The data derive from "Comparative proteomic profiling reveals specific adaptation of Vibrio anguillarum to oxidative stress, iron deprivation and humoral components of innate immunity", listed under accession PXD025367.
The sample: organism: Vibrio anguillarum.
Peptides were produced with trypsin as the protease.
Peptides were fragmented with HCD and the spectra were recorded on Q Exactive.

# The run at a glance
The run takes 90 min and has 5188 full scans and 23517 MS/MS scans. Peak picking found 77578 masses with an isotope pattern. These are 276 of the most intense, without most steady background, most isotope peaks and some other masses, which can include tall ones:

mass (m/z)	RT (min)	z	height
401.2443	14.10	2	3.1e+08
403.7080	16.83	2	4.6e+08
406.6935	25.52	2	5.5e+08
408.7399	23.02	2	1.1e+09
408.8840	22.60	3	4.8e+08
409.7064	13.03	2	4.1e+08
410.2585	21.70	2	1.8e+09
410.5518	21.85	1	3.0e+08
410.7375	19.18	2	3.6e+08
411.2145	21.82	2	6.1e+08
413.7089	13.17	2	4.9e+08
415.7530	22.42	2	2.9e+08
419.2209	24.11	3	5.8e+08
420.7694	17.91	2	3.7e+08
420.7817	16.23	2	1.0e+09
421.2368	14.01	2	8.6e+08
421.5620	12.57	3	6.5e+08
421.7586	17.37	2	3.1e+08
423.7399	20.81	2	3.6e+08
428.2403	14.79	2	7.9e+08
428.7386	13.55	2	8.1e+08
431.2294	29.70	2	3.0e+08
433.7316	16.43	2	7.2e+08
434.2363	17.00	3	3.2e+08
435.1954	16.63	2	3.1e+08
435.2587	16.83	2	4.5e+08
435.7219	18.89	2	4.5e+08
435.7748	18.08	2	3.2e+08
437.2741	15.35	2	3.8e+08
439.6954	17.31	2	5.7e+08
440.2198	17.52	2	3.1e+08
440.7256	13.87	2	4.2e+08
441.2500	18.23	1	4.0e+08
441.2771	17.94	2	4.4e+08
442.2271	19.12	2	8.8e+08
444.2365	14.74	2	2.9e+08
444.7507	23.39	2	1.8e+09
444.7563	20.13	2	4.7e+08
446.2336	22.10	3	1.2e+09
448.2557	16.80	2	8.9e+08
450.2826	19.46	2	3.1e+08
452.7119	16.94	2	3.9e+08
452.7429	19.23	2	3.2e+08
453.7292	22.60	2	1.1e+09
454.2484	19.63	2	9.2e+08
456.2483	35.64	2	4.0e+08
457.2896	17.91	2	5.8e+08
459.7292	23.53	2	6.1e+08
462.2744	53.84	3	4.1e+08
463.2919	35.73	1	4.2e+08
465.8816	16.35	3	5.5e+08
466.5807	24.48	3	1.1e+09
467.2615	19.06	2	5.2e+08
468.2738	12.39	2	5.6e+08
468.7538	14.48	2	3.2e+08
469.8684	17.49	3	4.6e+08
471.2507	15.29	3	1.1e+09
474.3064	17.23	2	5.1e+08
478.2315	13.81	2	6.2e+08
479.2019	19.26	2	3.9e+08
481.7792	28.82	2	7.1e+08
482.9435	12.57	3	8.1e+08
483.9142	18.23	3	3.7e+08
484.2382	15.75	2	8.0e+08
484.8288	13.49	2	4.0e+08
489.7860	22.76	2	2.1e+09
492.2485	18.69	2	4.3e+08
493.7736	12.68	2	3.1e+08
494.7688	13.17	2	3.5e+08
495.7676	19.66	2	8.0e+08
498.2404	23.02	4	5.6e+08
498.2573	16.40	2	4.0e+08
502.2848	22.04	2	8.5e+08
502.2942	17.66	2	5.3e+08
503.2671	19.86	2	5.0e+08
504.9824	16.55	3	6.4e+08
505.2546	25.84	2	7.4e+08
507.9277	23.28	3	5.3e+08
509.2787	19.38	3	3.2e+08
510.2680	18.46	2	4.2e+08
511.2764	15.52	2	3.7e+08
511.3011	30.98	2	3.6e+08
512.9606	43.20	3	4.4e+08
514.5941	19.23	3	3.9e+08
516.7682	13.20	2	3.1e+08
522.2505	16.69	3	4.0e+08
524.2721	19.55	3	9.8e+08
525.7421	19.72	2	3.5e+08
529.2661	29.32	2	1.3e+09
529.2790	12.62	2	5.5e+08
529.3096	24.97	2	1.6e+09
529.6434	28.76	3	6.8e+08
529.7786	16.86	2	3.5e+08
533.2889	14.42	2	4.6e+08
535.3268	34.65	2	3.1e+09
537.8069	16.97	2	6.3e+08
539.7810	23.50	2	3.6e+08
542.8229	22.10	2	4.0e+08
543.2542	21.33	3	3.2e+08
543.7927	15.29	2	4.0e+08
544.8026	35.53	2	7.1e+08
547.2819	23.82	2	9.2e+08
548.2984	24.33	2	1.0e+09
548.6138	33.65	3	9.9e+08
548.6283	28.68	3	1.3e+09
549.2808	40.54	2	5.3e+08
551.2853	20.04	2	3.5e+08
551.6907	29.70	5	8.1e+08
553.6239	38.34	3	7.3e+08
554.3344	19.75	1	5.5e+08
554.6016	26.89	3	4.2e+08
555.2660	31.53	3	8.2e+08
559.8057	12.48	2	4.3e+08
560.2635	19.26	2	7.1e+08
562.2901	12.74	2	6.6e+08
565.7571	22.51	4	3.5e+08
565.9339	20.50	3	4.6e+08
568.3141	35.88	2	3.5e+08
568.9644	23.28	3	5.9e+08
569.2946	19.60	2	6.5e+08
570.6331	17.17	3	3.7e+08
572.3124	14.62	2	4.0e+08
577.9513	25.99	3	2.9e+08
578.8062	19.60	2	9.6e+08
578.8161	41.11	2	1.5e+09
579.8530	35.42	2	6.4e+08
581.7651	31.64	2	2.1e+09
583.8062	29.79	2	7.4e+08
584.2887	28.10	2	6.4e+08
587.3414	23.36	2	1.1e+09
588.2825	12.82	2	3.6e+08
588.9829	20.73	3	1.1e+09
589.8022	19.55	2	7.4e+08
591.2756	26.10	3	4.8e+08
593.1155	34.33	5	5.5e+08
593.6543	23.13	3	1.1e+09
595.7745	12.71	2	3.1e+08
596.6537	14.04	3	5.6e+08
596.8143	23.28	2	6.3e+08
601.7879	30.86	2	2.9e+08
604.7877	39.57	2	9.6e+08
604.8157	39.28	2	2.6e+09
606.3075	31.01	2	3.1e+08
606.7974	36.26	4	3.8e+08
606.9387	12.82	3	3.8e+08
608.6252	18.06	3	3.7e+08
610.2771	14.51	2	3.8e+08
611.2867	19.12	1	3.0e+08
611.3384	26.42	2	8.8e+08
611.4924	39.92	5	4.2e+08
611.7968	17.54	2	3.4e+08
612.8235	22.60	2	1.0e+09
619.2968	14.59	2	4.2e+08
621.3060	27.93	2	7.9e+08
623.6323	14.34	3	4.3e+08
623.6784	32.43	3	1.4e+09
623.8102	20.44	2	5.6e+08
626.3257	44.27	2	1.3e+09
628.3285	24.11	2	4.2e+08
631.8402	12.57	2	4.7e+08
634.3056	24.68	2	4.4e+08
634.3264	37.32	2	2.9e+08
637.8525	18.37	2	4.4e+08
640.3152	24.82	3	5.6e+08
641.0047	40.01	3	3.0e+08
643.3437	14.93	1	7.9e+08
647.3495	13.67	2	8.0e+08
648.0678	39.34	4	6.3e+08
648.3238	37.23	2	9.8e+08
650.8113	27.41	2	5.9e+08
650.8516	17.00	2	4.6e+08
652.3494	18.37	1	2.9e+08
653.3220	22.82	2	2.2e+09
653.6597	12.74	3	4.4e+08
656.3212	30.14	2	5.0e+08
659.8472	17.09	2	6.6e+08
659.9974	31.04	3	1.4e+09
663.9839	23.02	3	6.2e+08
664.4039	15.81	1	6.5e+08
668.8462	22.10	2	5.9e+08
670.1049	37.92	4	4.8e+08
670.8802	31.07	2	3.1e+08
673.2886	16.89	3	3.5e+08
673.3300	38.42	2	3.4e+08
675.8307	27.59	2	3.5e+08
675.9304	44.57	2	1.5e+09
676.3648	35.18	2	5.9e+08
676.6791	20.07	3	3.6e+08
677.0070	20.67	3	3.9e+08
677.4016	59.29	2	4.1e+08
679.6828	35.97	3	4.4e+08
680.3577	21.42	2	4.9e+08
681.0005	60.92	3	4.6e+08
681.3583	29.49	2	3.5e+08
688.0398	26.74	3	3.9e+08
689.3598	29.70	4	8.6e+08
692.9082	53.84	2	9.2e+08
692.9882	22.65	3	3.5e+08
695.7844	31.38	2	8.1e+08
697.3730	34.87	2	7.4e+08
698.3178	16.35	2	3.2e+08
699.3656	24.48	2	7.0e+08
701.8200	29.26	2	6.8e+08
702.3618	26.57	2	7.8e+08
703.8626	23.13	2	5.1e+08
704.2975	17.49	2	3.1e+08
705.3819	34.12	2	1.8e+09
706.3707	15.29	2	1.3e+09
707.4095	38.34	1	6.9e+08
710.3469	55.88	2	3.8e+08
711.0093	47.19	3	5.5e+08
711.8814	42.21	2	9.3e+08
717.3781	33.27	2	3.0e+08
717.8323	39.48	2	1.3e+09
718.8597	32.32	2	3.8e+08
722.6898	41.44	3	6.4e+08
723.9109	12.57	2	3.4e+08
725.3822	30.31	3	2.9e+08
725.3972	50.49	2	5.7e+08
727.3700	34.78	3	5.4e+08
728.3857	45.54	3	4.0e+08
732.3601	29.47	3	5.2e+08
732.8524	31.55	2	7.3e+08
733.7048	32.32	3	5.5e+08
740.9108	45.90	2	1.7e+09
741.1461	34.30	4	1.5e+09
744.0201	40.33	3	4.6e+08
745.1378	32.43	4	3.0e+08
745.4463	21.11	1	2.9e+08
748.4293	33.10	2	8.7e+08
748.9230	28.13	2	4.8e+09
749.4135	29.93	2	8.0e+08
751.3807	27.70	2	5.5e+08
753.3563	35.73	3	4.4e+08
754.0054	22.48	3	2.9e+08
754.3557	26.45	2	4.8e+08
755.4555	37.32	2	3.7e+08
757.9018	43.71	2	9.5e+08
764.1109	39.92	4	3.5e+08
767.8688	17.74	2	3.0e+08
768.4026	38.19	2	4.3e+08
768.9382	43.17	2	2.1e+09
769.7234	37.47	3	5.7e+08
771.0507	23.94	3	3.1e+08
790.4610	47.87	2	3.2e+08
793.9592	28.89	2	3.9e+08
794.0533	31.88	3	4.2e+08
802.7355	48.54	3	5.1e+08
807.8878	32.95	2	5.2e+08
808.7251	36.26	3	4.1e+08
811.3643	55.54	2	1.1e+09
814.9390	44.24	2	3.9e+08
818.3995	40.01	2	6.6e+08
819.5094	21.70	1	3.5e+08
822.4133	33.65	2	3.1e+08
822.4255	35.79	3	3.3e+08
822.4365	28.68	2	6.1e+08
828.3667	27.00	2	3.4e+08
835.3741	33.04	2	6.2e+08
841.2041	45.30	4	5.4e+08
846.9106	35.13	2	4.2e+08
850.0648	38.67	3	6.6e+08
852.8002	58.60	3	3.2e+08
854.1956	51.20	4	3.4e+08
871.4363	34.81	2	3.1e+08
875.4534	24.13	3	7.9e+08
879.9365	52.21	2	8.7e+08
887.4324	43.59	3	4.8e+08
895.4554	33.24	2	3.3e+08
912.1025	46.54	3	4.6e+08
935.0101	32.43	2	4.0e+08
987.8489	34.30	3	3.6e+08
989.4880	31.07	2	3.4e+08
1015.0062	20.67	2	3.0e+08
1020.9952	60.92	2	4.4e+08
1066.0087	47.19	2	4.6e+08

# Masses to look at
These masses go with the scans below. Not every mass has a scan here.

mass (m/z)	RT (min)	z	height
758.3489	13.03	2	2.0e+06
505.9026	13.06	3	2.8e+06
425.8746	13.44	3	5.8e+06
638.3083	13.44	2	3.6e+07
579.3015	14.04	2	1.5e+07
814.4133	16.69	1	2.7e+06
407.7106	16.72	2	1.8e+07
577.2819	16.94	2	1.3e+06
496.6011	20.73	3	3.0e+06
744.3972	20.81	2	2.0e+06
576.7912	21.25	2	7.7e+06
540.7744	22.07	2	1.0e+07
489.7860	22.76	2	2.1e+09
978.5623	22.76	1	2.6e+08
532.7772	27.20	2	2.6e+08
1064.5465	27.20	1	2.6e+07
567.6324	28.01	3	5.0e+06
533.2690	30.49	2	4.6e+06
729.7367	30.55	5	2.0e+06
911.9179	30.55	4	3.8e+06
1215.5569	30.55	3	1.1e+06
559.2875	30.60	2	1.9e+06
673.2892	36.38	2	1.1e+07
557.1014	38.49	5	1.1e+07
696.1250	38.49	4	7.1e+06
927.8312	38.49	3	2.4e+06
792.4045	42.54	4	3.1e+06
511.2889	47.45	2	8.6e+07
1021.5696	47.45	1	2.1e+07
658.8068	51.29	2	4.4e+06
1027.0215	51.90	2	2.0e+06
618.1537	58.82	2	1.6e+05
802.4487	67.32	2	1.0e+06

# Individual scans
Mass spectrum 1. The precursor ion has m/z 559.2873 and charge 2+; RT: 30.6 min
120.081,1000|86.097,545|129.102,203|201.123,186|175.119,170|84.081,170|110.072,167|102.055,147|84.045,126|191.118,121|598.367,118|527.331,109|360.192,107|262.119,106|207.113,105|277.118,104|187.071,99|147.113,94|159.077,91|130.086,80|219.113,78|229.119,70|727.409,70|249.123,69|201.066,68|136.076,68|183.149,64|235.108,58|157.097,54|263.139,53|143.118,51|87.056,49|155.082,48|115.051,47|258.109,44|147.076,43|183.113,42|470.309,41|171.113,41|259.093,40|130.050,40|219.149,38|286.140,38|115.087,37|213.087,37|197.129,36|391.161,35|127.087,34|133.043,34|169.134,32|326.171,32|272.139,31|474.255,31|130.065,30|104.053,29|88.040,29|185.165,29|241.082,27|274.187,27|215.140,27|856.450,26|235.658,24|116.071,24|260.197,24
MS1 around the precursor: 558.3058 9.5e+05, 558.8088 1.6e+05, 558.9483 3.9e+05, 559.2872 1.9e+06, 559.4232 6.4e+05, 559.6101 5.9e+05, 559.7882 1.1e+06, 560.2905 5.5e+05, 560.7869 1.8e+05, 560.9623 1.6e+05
ID: (carb)-AFEEAGPVVR
Reliability: 90%
Runners-up: none
Ions assigned:
mz,ion
120.081,Imm-F
175.119,y1+
102.055,Imm-E
84.045,Imm-E-H2O
598.367,y6+
527.331,y5+
262.119,b2+
727.409,y7+
87.056,a1+
115.051,b1+
258.109,int. EAG
470.309,y4+
391.161,b3+
274.187,y2+
856.450,y8+

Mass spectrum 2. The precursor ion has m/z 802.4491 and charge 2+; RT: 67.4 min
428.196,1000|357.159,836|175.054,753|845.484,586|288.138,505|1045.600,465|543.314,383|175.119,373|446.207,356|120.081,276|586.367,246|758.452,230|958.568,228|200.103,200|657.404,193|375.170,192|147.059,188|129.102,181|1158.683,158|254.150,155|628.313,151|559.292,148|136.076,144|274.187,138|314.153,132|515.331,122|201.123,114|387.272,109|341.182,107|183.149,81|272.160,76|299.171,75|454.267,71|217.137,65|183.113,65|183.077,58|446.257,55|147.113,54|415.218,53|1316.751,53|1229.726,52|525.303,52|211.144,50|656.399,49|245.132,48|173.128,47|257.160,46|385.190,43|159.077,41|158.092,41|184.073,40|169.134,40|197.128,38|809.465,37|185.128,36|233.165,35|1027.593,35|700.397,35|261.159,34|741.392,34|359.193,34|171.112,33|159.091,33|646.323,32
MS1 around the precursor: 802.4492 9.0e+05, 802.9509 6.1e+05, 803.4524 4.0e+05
ID: (carb)-MLSALSLSTAAQIVR
Reliability: 90%
Runners-up: none
Ions assigned:
mz,ion
428.196,b4-H2O+
357.159,b3-H2O+
175.054,b1+
845.484,y8+
288.138,b2+
1045.600,y10+
175.119,y1+
446.207,b4+
586.367,y5+
758.452,y7+
958.568,y9+
200.103,int. AQ
657.404,y6+
375.170,b3+
147.059,a1+
1158.683,y11+
254.150,int. LSA-H2O
628.313,b6-H2O+
559.292,b5+
274.187,y2+
515.331,y4+
201.123,int. LS
387.272,y3+
272.160,int. LSA
183.113,int. LS-H2O
1316.751,y13+
1229.726,y12+
173.128,int. LS-CO
257.160,y2-NH3+
159.077,int. SA
158.092,y1-NH3+
185.128,int. AL
1027.593,y10-H2O+
741.392,b7-H2O+
359.193,int. SALS
646.323,b6+

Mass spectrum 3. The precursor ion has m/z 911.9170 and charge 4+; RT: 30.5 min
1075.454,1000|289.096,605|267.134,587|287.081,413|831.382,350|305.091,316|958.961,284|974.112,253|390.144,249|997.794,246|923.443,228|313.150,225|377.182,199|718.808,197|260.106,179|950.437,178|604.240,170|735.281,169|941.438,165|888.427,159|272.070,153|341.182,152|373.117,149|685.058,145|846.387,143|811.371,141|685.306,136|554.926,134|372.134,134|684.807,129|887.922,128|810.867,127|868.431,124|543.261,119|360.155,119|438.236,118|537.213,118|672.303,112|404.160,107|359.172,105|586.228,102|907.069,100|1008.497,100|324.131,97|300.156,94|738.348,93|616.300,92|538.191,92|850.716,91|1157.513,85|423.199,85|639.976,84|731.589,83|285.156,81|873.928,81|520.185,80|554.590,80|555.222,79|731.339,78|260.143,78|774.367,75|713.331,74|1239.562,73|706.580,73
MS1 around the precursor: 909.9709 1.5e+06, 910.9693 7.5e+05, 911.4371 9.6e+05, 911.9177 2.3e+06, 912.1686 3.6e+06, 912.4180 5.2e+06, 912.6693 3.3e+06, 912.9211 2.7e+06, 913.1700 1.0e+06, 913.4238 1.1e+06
ID: GSC(cam)VEAMKPDPKPDGLSEHYDVHADIAAVC(cam)QTF
Reliability: 90%
Runners-up: none
Ions assigned:
mz,ion
1075.454,b10+
289.096,int. C(cam)Q
267.134,y2+
287.081,b3-H2O+
305.091,b3+
974.112,b27+++
390.144,int. C(cam)QT
997.794,b28+++
377.182,y3-H2O+
260.106,int. C(cam)V
950.437,b26+++
604.240,b6+
735.281,b7+
341.182,int. KPD
372.134,int. C(cam)QT-H2O
438.236,int. KPDP
537.213,y4-H2O+
404.160,b4+
586.228,b6-H2O+
324.131,int. HAD
300.156,int. VEA
538.191,y4-NH3+
850.716,b23+++
1157.513,b21++
423.199,int. DVHA
555.222,y4+
260.143,int. MK

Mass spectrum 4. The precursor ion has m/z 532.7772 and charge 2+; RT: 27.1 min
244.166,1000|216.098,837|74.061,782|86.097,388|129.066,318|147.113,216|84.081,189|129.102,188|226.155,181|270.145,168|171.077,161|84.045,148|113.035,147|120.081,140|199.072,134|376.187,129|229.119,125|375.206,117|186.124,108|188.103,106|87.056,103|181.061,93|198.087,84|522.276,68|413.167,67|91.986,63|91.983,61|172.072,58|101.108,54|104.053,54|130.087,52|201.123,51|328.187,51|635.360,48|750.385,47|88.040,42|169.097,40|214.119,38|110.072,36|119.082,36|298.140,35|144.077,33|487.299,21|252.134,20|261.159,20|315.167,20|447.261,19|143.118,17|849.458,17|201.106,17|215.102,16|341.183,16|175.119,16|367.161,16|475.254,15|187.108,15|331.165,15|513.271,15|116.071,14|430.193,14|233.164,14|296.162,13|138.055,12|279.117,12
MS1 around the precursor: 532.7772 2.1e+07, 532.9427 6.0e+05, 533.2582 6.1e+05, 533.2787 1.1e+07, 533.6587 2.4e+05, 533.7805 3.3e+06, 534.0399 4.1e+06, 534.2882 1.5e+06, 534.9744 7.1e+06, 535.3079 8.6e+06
ID: TNVDIFMPK
Reliability: 99%
Runners-up: none
Ions assigned:
mz,ion
244.166,y2+
216.098,b2+
74.061,a1+
86.097,Imm-L/I
147.113,y1+
84.081,Imm-K-NH3
129.102,y1-H2O+
226.155,y2-H2O+
120.081,Imm-F
199.072,b2-NH3+
376.187,int. DIF
229.119,int. DI
375.206,y3+
186.124,int. NV-CO
188.103,a2+
87.056,Imm-N
198.087,b2-H2O+
522.276,y4+
413.167,b4-NH3+
101.108,Imm-K
104.053,Imm-M
130.087,y1-NH3+
201.123,int. DI-CO
328.187,int. VDI
635.360,y5+
750.385,y6+
88.040,Imm-D
214.119,int. NV
298.140,b3-NH3+
261.159,int. IF
315.167,b3+
849.458,y7+
215.102,int. VD
475.254,int. VDIF
187.108,int. VD-CO
430.193,b4+
233.164,int. IF-CO
279.117,int. FM

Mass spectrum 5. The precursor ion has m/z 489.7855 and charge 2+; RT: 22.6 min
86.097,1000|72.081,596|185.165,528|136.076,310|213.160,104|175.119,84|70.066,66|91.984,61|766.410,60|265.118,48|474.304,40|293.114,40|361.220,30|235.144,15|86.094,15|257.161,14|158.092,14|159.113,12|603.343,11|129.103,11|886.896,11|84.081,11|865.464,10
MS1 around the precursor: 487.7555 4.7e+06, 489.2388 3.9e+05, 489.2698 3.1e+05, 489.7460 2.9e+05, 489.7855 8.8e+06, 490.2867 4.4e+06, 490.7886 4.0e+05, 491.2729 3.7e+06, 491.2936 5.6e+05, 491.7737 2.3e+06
ID: LVYEISVR
Reliability: 99%
Runners-up: none
Ions assigned:
mz,ion
86.097,Imm-L/I
72.081,Imm-V
185.165,a2+
136.076,Imm-Y
213.160,b2+
175.119,y1+
766.410,y6+
265.118,int. YE-CO
474.304,y4+
293.114,int. YE
361.220,y3+
257.161,y2-NH3+
158.092,y1-NH3+
603.343,y5+

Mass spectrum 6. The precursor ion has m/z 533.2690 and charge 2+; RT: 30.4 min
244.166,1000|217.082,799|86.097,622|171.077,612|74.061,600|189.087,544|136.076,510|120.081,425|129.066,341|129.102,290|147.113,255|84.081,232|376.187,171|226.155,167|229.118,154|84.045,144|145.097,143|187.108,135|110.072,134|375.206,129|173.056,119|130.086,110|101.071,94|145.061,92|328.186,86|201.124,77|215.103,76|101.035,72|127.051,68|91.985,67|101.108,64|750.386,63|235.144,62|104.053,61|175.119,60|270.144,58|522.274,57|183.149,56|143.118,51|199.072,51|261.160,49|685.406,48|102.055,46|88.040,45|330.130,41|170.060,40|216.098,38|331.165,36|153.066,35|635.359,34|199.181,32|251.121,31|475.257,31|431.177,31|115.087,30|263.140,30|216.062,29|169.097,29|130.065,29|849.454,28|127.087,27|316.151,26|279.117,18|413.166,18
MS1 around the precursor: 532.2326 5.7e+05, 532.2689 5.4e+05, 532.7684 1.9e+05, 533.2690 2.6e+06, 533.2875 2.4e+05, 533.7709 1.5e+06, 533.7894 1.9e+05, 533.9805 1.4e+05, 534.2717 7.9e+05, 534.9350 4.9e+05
Against scan 4, the neutral mass is about 0.98 Da heavier. The peaks in common include scan 4's y1+, y2+, y3+, y4+, y5+, y6+ and y7+. Moved by the same mass: scan 4's b2+ to 217.082, b3+ to 316.151, b4+ to 431.177.
ID: TN(deam)VDIFMPK
Reliability: 99%
Runners-up: none
Ions assigned:
mz,ion
244.166,y2+
217.082,b2+
86.097,Imm-L/I
74.061,a1+
189.087,a2+
120.081,Imm-F
129.102,y1-H2O+
147.113,y1+
84.081,Imm-K-NH3
376.187,int. DIF
226.155,y2-H2O+
229.118,int. DI
187.108,int. N(deam)V-CO
375.206,y3+
130.086,y1-NH3+
328.186,int. VDI
201.124,int. DI-CO
215.103,int. N(deam)V
101.108,Imm-K
750.386,y6+
104.053,Imm-M
522.274,y4+
199.072,b2-H2O+
261.160,int. IF
88.040,Imm-D
330.130,int. N(deam)VD
635.359,y5+
251.121,int. FM-CO
475.257,int. VDIF
431.177,b4+
849.454,y7+
316.151,b3+
279.117,int. FM
413.166,b4-H2O+

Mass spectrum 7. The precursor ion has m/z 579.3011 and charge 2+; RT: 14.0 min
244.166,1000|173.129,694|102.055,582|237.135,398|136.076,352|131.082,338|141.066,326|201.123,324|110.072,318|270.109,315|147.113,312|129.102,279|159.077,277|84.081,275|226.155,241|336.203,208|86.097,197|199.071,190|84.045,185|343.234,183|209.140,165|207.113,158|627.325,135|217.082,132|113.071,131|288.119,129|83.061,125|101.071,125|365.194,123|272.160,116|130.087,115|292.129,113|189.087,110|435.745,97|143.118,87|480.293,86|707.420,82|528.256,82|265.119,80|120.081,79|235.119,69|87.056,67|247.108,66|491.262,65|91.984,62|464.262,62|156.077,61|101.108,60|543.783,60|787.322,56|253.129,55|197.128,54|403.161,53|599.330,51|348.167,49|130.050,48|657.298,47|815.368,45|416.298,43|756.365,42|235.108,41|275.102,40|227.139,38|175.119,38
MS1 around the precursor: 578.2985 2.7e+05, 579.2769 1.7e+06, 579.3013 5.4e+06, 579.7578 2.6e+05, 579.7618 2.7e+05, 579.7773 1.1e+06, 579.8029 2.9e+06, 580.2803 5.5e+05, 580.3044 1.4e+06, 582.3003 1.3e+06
ID: ASEYQVHVPK
Reliability: 99%
Runners-up: none
Ions assigned:
mz,ion
244.166,y2+
102.055,Imm-E
136.076,Imm-Y
131.082,a2+
141.066,b2-H2O+
110.072,Imm-H
270.109,b3-H2O+
147.113,y1+
129.102,y1-H2O+
159.077,b2+
84.081,Imm-K-NH3
226.155,y2-H2O+
336.203,int. VHV
84.045,Imm-E-H2O
343.234,y3+
288.119,b3+
101.071,Imm-Q
365.194,int. QVH
130.087,y1-NH3+
435.745,y7++
480.293,y4+
707.420,y6+
528.256,int. YQVH
491.262,y8-H2O++
464.262,int. QVHV
101.108,Imm-K
543.783,y9++
815.368,b7+
227.139,y2-NH3+

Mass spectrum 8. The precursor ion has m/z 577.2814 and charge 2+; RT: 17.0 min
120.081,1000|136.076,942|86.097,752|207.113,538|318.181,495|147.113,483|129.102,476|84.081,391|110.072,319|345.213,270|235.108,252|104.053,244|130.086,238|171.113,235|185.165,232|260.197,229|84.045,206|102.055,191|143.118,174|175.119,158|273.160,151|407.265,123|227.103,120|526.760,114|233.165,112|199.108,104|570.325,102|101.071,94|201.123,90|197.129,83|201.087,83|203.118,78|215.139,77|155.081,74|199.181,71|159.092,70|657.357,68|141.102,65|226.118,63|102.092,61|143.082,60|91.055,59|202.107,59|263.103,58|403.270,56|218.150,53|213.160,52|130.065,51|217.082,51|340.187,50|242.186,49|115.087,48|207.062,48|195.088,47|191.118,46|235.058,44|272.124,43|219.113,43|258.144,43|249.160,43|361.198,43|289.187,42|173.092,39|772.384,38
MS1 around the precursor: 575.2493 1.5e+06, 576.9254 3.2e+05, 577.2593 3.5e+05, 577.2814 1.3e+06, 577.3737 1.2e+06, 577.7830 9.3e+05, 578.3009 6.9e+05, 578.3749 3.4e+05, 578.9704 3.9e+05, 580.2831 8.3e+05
ID: YAFDSPGAPTK
Reliability: 99%
Runners-up: none
Ions assigned:
mz,ion
120.081,Imm-F
136.076,Imm-Y
207.113,a2+
147.113,y1+
129.102,y1-H2O+
84.081,Imm-K-NH3
345.213,y3+
235.108,b2+
130.086,y1-NH3+
570.325,y6+
657.357,y7+
226.118,int. PGA
772.384,y8+

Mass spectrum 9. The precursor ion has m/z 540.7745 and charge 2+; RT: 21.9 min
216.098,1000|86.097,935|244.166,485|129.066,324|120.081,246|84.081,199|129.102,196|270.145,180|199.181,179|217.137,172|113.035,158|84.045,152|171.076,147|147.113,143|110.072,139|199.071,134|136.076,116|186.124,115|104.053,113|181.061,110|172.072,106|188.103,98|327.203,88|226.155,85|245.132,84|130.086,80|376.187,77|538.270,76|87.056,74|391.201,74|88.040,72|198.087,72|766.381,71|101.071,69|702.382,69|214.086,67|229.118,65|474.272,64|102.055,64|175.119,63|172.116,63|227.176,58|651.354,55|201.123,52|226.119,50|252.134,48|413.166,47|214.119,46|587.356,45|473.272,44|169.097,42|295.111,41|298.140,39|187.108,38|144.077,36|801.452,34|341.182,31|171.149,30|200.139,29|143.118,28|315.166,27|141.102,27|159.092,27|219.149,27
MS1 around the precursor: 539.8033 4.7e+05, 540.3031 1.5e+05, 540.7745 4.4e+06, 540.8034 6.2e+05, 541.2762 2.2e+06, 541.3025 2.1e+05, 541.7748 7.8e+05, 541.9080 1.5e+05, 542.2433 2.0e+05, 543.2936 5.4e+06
Relative to scan 4, this peptide measures about 15.99 Da heavier. Recurring here: scan 4's b2+, b3+, y1+ and y2+. Shifted by that mass: that scan's y3+ to 391.201, y4+ to 538.270, y5+ to 651.354, y6+ to 766.381.
ID: TNVDIFM(ox)PK
Reliability: 99%
Runners-up: none
Ions assigned:
mz,ion
216.098,b2+
86.097,Imm-L/I
244.166,y2+
120.081,Imm-F
84.081,Imm-K-NH3
129.102,y1-H2O+
147.113,y1+
199.071,b2-NH3+
186.124,int. NV-CO
104.053,Imm-M
188.103,a2+
327.203,y3-CH4SO+
226.155,y2-H2O+
130.086,y1-NH3+
376.187,int. DIF
538.270,y4+
87.056,Imm-N
391.201,y3+
88.040,Imm-D
198.087,b2-H2O+
766.381,y6+
702.382,y6-CH4SO+
229.118,int. DI
474.272,y4-CH4SO+
651.354,y5+
201.123,int. DI-CO
413.166,b4-NH3+
214.119,int. NV
587.356,y5-CH4SO+
295.111,int. FM(ox)
298.140,b3-NH3+
801.452,y7-CH4SO+
315.166,b3+

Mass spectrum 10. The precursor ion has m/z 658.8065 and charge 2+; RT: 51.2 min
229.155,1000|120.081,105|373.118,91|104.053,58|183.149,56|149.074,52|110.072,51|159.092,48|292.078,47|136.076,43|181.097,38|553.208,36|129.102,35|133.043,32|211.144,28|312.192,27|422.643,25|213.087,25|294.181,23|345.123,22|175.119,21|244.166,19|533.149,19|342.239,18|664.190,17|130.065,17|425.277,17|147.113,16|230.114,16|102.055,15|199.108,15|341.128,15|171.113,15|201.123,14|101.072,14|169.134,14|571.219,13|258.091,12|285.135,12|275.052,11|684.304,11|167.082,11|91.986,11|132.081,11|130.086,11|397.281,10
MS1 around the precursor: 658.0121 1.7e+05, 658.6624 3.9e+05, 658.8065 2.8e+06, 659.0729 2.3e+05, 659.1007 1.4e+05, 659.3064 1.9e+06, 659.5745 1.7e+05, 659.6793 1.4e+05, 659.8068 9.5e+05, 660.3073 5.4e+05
ID: MC(cam)PDC(cam)PTLLPL
Reliability: 65%
Runners-up: none
Ions assigned:
mz,ion
229.155,y2+
373.118,int. C(cam)PD
104.053,Imm-M
292.078,b2+
181.097,int. PT-H2O
133.043,Imm-C(cam)
211.144,y2-H2O+
312.192,int. PTL
213.087,int. PD
294.181,int. PTL-H2O
533.149,int. C(cam)PDC(cam)
342.239,y3+
664.190,b5+
425.277,int. PTLL
199.108,int. PT
171.113,int. PT-CO
571.219,int. PDC(cam)PT
258.091,int. C(cam)P
684.304,int. PDC(cam)PTL

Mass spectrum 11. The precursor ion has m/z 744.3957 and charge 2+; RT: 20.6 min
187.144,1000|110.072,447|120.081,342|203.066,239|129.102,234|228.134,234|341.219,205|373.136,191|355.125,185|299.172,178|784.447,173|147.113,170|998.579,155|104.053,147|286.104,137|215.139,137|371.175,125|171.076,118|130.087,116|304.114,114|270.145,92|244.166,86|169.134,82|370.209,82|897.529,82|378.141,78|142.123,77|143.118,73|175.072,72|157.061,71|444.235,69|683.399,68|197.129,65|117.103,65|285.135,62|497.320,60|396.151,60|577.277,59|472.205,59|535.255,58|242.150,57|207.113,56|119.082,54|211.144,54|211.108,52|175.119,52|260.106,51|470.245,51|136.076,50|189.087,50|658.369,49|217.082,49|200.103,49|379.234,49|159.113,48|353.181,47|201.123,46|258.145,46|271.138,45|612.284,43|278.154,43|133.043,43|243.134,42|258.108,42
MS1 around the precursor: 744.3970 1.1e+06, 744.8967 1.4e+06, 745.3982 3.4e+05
ID: SDTSVTITWRPPK
Reliability: 99%
Runners-up: none
Ions assigned:
mz,ion
203.066,b2+
129.102,y1-H2O+
341.219,y3+
373.136,b4-H2O+
784.447,y6+
147.113,y1+
998.579,y8+
286.104,b3-H2O+
130.087,y1-NH3+
304.114,b3+
244.166,y2+
897.529,y7+
175.072,a2+
444.235,int. TWR
683.399,y5+
497.320,y4+
472.205,b5-H2O+

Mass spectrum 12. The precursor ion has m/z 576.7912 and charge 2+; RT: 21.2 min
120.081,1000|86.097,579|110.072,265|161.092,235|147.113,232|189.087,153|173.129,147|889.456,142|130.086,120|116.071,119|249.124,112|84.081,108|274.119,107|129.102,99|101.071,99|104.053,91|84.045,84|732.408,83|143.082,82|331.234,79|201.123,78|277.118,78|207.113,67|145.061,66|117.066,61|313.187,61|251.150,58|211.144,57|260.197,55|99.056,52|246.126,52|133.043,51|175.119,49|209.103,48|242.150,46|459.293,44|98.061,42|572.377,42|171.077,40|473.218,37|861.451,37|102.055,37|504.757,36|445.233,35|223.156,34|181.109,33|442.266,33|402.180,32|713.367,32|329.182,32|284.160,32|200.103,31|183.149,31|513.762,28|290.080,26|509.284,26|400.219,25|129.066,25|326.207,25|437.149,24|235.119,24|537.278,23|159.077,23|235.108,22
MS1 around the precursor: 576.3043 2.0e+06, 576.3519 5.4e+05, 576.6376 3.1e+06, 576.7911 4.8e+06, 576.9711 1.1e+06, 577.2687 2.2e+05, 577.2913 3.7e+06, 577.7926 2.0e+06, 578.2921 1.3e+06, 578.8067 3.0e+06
ID: GSFEC(cam)IQAIK
Reliability: 99%
Runners-up: none
Ions assigned:
mz,ion
120.081,Imm-F
86.097,Imm-L/I
147.113,y1+
130.086,y1-NH3+
249.124,int. FE-CO
84.081,Imm-K-NH3
274.119,b3-H2O+
129.102,y1-H2O+
101.071,Imm-Q
84.045,Imm-E-H2O
732.408,y6+
331.234,y3+
277.118,int. FE
207.113,int. SF-CO
145.061,b2+
117.066,a2+
313.187,int. IQA
260.197,y2+
133.043,Imm-C(cam)
242.150,int. IQ
459.293,y4+
572.377,y5+
473.218,int. C(cam)IQA
861.451,y7+
102.055,Imm-E
442.266,y4-NH3+
402.180,int. C(cam)IQ
200.103,int. QA
290.080,int. EC(cam)
437.149,int. FEC(cam)
235.108,int. SF

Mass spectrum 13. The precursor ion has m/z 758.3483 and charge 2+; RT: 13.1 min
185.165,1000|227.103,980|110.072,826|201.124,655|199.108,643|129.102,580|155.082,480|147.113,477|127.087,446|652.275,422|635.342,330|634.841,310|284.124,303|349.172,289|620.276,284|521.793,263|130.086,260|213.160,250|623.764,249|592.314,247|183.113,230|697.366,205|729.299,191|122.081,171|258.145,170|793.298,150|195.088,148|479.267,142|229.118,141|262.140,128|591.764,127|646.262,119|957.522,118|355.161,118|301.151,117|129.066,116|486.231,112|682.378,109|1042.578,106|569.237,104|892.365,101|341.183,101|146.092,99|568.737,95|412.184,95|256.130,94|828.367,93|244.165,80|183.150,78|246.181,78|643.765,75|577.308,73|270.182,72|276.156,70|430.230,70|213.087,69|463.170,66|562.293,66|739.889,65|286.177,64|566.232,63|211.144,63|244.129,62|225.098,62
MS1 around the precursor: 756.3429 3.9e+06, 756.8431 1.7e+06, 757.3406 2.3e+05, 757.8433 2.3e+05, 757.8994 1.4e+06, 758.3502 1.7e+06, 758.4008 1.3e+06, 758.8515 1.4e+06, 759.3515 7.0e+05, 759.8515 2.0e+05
ID: LVGPEQVM(ox)C(cam)HSDK
Reliability: 99%
Runners-up: none
Ions assigned:
mz,ion
185.165,a2+
110.072,Imm-H
129.102,y1-H2O+
147.113,y1+
652.275,y11++
284.124,int. GPE
349.172,y3+
620.276,y11-CH4SO++
130.086,y1-NH3+
213.160,b2+
623.764,y10++
729.299,y6-CH4SO+
793.298,y6+
262.140,y2+
591.764,y10-CH4SO++
646.262,y5+
355.161,int. PEQ
486.231,y4+
892.365,y7+
412.184,int. GPEQ
828.367,y7-CH4SO+
643.765,y11-NH3++
270.182,b3+
566.232,y9-H2O++
244.129,y2-H2O+

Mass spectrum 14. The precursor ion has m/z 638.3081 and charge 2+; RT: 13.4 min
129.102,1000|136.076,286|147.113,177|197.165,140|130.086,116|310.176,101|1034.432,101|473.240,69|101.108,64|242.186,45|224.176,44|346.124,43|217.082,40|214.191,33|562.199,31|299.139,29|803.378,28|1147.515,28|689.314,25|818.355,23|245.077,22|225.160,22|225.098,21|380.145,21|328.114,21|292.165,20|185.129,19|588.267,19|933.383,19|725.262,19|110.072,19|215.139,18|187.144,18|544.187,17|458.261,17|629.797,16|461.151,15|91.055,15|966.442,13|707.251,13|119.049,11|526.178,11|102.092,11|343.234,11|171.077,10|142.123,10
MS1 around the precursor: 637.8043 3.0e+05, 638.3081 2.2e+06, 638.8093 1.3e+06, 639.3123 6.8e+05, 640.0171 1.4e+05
ID: KITDETDYYK
Reliability: 99%
Runners-up: none
Ions assigned:
mz,ion
129.102,y1-H2O+
136.076,Imm-Y
147.113,y1+
130.086,y1-NH3+
310.176,y2+
1034.432,y8+
473.240,y3+
101.108,a1+
242.186,b2+
224.176,b2-H2O+
346.124,int. TDE
217.082,int. TD
214.191,a2+
803.378,b7+
1147.515,y9+
689.314,y5+
818.355,y6+
245.077,int. DE
225.160,b2-NH3+
380.145,int. TDY
328.114,int. TDE-H2O
292.165,y2-H2O+
588.267,y4+
933.383,y7+
215.139,int. IT
187.144,int. IT-CO
458.261,b4+
629.797,precursor-NH3++
461.151,int. DETD
966.442,b8+
343.234,b3+

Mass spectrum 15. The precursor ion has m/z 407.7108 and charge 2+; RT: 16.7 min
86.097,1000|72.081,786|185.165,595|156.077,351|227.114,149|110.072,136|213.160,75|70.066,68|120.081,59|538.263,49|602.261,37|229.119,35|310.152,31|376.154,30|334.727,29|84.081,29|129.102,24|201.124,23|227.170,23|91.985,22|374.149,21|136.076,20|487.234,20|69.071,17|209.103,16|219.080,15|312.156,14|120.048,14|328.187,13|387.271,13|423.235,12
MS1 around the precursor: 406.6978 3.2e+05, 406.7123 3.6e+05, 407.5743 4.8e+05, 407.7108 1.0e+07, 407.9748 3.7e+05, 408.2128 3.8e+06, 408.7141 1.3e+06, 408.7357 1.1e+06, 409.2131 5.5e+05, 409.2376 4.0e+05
ID: VIDLM(ox)AH
Reliability: 99%
Runners-up: none
Ions assigned:
mz,ion
86.097,Imm-L/I
72.081,Imm-V
185.165,a2+
156.077,y1+
227.114,y2+
110.072,Imm-H
213.160,b2+
538.263,y5-CH4SO+
602.261,y5+
229.119,int. ID
310.152,y3-CH4SO+
376.154,int. DLM(ox)
201.124,int. ID-CO
374.149,y3+
487.234,y4+
209.103,y2-H2O+
219.080,int. M(ox)A
328.187,b3+
423.235,y4-CH4SO+

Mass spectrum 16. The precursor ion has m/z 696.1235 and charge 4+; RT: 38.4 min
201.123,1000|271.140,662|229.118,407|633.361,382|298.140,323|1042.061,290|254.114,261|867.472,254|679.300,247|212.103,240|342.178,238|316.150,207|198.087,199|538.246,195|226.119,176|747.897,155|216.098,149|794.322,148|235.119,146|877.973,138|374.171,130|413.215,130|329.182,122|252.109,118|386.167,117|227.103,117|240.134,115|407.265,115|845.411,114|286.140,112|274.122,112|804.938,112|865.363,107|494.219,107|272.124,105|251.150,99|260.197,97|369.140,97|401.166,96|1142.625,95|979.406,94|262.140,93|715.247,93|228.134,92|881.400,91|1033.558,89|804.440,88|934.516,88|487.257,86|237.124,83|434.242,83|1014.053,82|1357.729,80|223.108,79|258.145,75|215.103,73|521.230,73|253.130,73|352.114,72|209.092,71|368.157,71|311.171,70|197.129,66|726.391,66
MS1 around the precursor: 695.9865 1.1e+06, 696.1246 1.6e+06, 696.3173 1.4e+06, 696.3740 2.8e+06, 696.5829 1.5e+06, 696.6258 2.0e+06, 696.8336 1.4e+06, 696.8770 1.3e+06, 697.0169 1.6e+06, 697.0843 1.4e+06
ID: NGVDLSIGSALFLHNTFKPHPEFLK
Reliability: 99%
Runners-up: none
Ions assigned:
mz,ion
271.140,b3+
633.361,y5+
298.140,int. DLS-H2O
1042.061,y18++
254.114,b3-NH3+
867.472,y7+
316.150,int. DLS
198.087,int. GSA-H2O
747.897,y12++
216.098,int. GSA
877.973,y14++
374.171,int. PEF
329.182,int. IGSA
386.167,b4+
240.134,int. SIG-H2O
407.265,y3+
804.938,y13++ M+1
272.124,int. GVD
260.197,y2+
369.140,b4-NH3+
804.440,y13++
934.516,y15++
487.257,int. PEFL
434.242,y7++
1357.729,y11+
258.145,int. SIG
253.130,b3-H2O+
368.157,b4-H2O+

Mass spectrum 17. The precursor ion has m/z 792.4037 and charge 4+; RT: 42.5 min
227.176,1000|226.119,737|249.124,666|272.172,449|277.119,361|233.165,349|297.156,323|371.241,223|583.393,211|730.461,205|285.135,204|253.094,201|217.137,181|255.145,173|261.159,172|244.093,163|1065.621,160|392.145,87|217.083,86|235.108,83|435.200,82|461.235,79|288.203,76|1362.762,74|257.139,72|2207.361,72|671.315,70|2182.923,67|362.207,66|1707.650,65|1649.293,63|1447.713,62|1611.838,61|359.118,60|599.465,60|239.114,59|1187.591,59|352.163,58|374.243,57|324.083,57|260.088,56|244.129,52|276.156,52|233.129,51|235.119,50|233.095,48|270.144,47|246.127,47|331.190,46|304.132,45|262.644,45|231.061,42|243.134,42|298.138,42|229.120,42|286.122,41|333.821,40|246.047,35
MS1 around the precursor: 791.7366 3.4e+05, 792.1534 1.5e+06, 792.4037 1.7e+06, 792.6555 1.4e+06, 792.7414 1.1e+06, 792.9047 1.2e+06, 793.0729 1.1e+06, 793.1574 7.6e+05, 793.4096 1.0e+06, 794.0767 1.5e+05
ID: ILFEDDQC(cam)IAFHDVTPQAPTHFLVVPR with an M+1 precursor
Reliability: 85%
Runners-up: none
Ions assigned:
mz,ion
227.176,b2+
272.172,y2+
297.156,int. PQA
371.241,y3+
583.393,y5+
730.461,y6+
255.145,y2-NH3+
1065.621,y9+
392.145,int. FED
1447.713,b25++
359.118,int. DDQ
352.163,int. HDV
374.243,b3+
270.144,int. APT

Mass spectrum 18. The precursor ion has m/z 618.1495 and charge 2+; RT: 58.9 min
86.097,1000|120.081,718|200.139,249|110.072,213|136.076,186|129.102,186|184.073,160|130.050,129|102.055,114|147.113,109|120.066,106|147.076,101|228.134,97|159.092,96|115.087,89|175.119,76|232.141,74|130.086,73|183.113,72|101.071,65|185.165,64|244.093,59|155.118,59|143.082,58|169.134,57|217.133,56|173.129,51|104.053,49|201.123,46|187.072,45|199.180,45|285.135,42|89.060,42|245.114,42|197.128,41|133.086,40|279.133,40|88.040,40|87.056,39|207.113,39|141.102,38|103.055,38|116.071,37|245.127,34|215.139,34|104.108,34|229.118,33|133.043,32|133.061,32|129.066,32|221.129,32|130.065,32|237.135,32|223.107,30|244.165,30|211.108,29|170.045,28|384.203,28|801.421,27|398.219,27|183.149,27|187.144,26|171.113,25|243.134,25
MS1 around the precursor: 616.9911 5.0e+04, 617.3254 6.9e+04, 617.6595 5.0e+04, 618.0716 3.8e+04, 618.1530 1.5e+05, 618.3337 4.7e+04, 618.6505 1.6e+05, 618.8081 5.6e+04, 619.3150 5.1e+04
ID: unknown

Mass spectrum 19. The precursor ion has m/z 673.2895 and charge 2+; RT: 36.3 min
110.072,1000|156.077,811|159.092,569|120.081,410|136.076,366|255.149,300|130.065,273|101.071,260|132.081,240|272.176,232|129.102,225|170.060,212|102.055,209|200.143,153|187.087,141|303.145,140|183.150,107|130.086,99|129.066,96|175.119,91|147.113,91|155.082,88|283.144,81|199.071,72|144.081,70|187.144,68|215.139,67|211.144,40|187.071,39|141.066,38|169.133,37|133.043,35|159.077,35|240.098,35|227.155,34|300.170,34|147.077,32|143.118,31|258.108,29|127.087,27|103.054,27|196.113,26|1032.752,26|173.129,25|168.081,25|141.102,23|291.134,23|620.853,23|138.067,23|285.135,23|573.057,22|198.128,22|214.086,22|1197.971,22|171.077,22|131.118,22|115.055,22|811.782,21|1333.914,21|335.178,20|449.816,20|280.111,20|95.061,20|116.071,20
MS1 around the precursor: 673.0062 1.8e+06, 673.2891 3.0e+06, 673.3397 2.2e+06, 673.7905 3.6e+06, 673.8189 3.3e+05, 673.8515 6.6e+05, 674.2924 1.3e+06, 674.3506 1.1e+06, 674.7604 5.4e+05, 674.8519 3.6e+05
ID: none found

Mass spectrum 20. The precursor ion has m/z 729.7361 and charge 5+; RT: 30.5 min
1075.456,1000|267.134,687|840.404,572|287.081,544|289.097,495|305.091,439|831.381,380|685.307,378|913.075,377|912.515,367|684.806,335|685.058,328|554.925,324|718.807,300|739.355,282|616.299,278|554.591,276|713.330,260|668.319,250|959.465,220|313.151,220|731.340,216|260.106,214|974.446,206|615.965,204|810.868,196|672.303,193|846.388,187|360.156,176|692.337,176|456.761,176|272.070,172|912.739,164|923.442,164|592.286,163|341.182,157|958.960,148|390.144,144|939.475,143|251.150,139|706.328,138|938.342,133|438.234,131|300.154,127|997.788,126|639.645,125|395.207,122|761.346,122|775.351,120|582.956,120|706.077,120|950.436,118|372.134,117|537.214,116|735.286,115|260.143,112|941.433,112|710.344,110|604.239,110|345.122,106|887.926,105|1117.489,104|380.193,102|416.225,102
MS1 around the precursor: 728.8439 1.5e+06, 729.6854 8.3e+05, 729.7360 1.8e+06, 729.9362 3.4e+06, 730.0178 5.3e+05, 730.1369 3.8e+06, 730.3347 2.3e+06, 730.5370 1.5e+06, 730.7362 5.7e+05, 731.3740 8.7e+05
The same neutral mass as scan 3, at another charge and at about the same time. Shared peaks include scan 3's b3+, b6+, b7+, b10+, b26+++, b28+++ and y2+.
ID: GSC(cam)VEAMKPDPKPDGLSEHYDVHADIAAVC(cam)QTF
Reliability: 90%
Runners-up: none
Ions assigned:
mz,ion
1075.456,b10+
267.134,y2+
287.081,b3-H2O+
305.091,b3+
913.075,b25+++ M+1
912.739,b25+++
341.182,int. KPD
390.144,int. C(cam)QT
438.234,int. KPDP
300.154,int. VEA
997.788,b28+++
950.436,b26+++
372.134,int. C(cam)QT-H2O
537.214,y4-H2O+
735.286,b7+
604.239,b6+

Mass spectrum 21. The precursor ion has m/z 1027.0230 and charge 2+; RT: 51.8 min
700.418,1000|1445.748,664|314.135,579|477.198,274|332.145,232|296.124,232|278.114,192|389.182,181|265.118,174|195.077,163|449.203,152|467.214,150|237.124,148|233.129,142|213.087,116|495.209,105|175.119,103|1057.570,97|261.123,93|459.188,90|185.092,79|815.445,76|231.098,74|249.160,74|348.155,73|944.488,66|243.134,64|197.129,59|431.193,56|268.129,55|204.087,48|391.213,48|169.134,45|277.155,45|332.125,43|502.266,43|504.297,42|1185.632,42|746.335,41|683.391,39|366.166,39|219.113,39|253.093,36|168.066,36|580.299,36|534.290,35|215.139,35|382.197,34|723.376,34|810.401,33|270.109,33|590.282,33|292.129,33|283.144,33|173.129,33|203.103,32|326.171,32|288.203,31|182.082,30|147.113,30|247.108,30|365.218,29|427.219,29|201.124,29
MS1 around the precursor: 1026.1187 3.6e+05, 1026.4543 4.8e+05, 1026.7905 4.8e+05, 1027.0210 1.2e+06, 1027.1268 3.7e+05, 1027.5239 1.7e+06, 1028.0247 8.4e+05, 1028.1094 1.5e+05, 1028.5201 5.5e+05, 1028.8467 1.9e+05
ID: ETTYIPYQLEDPVLCLR
Reliability: 99%
Runners-up: none
Ions assigned:
mz,ion
700.418,y6+
1445.748,y12+
314.135,b3-H2O+
477.198,b4-H2O+
332.145,b3+
389.182,int. PYQ
265.118,int. TY
467.214,a4+
237.124,int. TY-CO
233.129,int. PY-CO
213.087,b2-H2O+
495.209,b4+
175.119,y1+
1057.570,y9+
261.123,int. PY
815.445,y7+
231.098,b2+
249.160,int. YI-CO
348.155,int. TTY-H2O
944.488,y8+
243.134,int. LE
197.129,int. PV
391.213,y3+
169.134,int. PV-CO
277.155,int. YI
502.266,int. IPYQ
504.297,y4+
1185.632,y10+
746.335,int. PYQLED
683.391,y6-NH3+
366.166,int. TTY
215.139,int. LE-CO
723.376,y12++
590.282,b5-H2O+
292.129,int. YQ
203.103,a2+
288.203,y2+
247.108,int. TY-H2O

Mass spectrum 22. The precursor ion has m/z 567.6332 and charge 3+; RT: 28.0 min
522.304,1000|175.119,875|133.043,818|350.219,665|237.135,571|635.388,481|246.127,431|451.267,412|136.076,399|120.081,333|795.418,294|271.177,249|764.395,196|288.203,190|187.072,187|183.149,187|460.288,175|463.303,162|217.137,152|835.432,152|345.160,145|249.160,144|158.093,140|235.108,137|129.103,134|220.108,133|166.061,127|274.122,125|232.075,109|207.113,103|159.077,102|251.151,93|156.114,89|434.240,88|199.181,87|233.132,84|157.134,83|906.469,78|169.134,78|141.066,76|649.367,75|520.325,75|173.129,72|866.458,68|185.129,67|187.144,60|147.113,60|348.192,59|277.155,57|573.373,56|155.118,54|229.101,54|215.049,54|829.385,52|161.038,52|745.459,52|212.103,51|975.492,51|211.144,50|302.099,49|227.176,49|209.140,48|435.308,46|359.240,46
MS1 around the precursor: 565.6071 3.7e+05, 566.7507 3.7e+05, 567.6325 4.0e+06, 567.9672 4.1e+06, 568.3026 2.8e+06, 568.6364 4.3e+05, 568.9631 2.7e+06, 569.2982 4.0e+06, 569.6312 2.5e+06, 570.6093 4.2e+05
ID: VHLIGEDAAC(cam)IAYIR
Reliability: 99%
Runners-up: none
Ions assigned:
mz,ion
522.304,y4+
175.119,y1+
133.043,Imm-C(cam)
350.219,b3+
237.135,b2+
635.388,y5+
246.127,int. C(cam)I-CO
451.267,y3+
136.076,Imm-Y
795.418,y6+
271.177,y2-NH3+
764.395,b7+
288.203,y2+
187.072,int. GE
463.303,b4+
835.432,b8+
345.160,int. AC(cam)I
249.160,int. YI-CO
158.093,y1-NH3+
235.108,int. AY
274.122,int. C(cam)I
232.075,int. AC(cam)
207.113,int. AY-CO
159.077,int. GE-CO
251.151,int. HL
434.240,y3-NH3+
199.181,int. LI-CO
157.134,int. IA-CO
906.469,b9+
649.367,b6+
520.325,b5+
866.458,y7+
185.129,int. IA
348.192,int. IAY
277.155,int. YI
302.099,int. GED
227.176,int. LI
209.140,a2+
435.308,a4+

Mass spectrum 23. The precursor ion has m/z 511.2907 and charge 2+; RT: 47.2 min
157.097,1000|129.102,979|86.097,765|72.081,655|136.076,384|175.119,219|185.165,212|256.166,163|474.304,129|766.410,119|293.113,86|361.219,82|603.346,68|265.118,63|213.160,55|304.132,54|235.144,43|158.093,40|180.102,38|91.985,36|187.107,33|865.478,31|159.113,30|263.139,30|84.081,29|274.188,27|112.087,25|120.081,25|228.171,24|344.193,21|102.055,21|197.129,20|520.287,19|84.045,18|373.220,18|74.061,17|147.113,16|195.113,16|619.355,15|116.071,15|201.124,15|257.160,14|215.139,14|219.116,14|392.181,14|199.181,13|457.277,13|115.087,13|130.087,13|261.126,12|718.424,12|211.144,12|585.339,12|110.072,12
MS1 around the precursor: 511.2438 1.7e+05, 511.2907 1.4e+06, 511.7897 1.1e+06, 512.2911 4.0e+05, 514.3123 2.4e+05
Relative to scan 5, the neutral mass is about 43.01 Da heavier. Recurring here: that scan's y1+, y3+, y4+, y5+ and y6+. Moved by the same mass: that scan's b2+ to 256.166.
ID: (carb)-LVYEISVR
Reliability: 90%
Runners-up: none
Ions assigned:
mz,ion
157.097,b1+
129.102,a1+
86.097,Imm-L/I
72.081,Imm-V
136.076,Imm-Y
175.119,y1+
256.166,b2+
474.304,y4+
766.410,y6+
293.113,int. YE
361.219,y3+
603.346,y5+
265.118,int. YE-CO
235.144,int. VY-CO
158.093,y1-NH3+
187.107,int. SV
865.478,y7+
159.113,int. SV-CO
263.139,int. VY
274.188,y2+
112.087,Imm-R-NH3
228.171,a2+
344.193,y3-NH3+
102.055,Imm-E
84.045,Imm-E-H2O
201.124,int. IS
257.160,y2-NH3+
392.181,int. VYE
457.277,y4-NH3+
585.339,y5-H2O+

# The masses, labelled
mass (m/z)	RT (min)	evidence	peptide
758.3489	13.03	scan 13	LVGPEQVM(ox)C(cam)HSDK
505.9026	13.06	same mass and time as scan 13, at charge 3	LVGPEQVM(ox)C(cam)HSDK
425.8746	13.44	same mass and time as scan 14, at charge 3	KITDETDYYK
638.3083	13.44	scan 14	KITDETDYYK
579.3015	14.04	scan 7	ASEYQVHVPK
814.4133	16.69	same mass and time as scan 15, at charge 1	VIDLM(ox)AH
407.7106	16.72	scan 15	VIDLM(ox)AH
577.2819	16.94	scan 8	YAFDSPGAPTK
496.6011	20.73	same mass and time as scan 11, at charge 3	SDTSVTITWRPPK
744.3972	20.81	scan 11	SDTSVTITWRPPK
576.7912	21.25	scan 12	GSFEC(cam)IQAIK
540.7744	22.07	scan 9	TNVDIFM(ox)PK
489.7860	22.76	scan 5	LVYEISVR
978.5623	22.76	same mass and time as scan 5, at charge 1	LVYEISVR
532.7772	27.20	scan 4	TNVDIFMPK
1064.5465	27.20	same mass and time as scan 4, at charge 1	TNVDIFMPK
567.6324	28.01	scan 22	VHLIGEDAAC(cam)IAYIR
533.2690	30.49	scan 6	TN(deam)VDIFMPK
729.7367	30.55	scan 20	GSC(cam)VEAMKPDPKPDGLSEHYDVHADIAAVC(cam)QTF
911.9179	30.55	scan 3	GSC(cam)VEAMKPDPKPDGLSEHYDVHADIAAVC(cam)QTF
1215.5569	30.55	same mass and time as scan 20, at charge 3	GSC(cam)VEAMKPDPKPDGLSEHYDVHADIAAVC(cam)QTF
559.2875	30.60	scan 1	(carb)-AFEEAGPVVR
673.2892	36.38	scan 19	not assigned
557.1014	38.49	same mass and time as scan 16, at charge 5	NGVDLSIGSALFLHNTFKPHPEFLK
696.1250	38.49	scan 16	NGVDLSIGSALFLHNTFKPHPEFLK
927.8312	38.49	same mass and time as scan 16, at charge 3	NGVDLSIGSALFLHNTFKPHPEFLK
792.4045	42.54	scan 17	ILFEDDQC(cam)IAFHDVTPQAPTHFLVVPR with an M+1 precursor
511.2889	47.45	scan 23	(carb)-LVYEISVR
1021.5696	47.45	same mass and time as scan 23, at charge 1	(carb)-LVYEISVR
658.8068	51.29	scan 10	MC(cam)PDC(cam)PTLLPL (uncertain)
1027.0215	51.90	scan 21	ETTYIPYQLEDPVLCLR
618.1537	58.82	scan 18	not assigned
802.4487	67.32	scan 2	(carb)-MLSALSLSTAAQIVR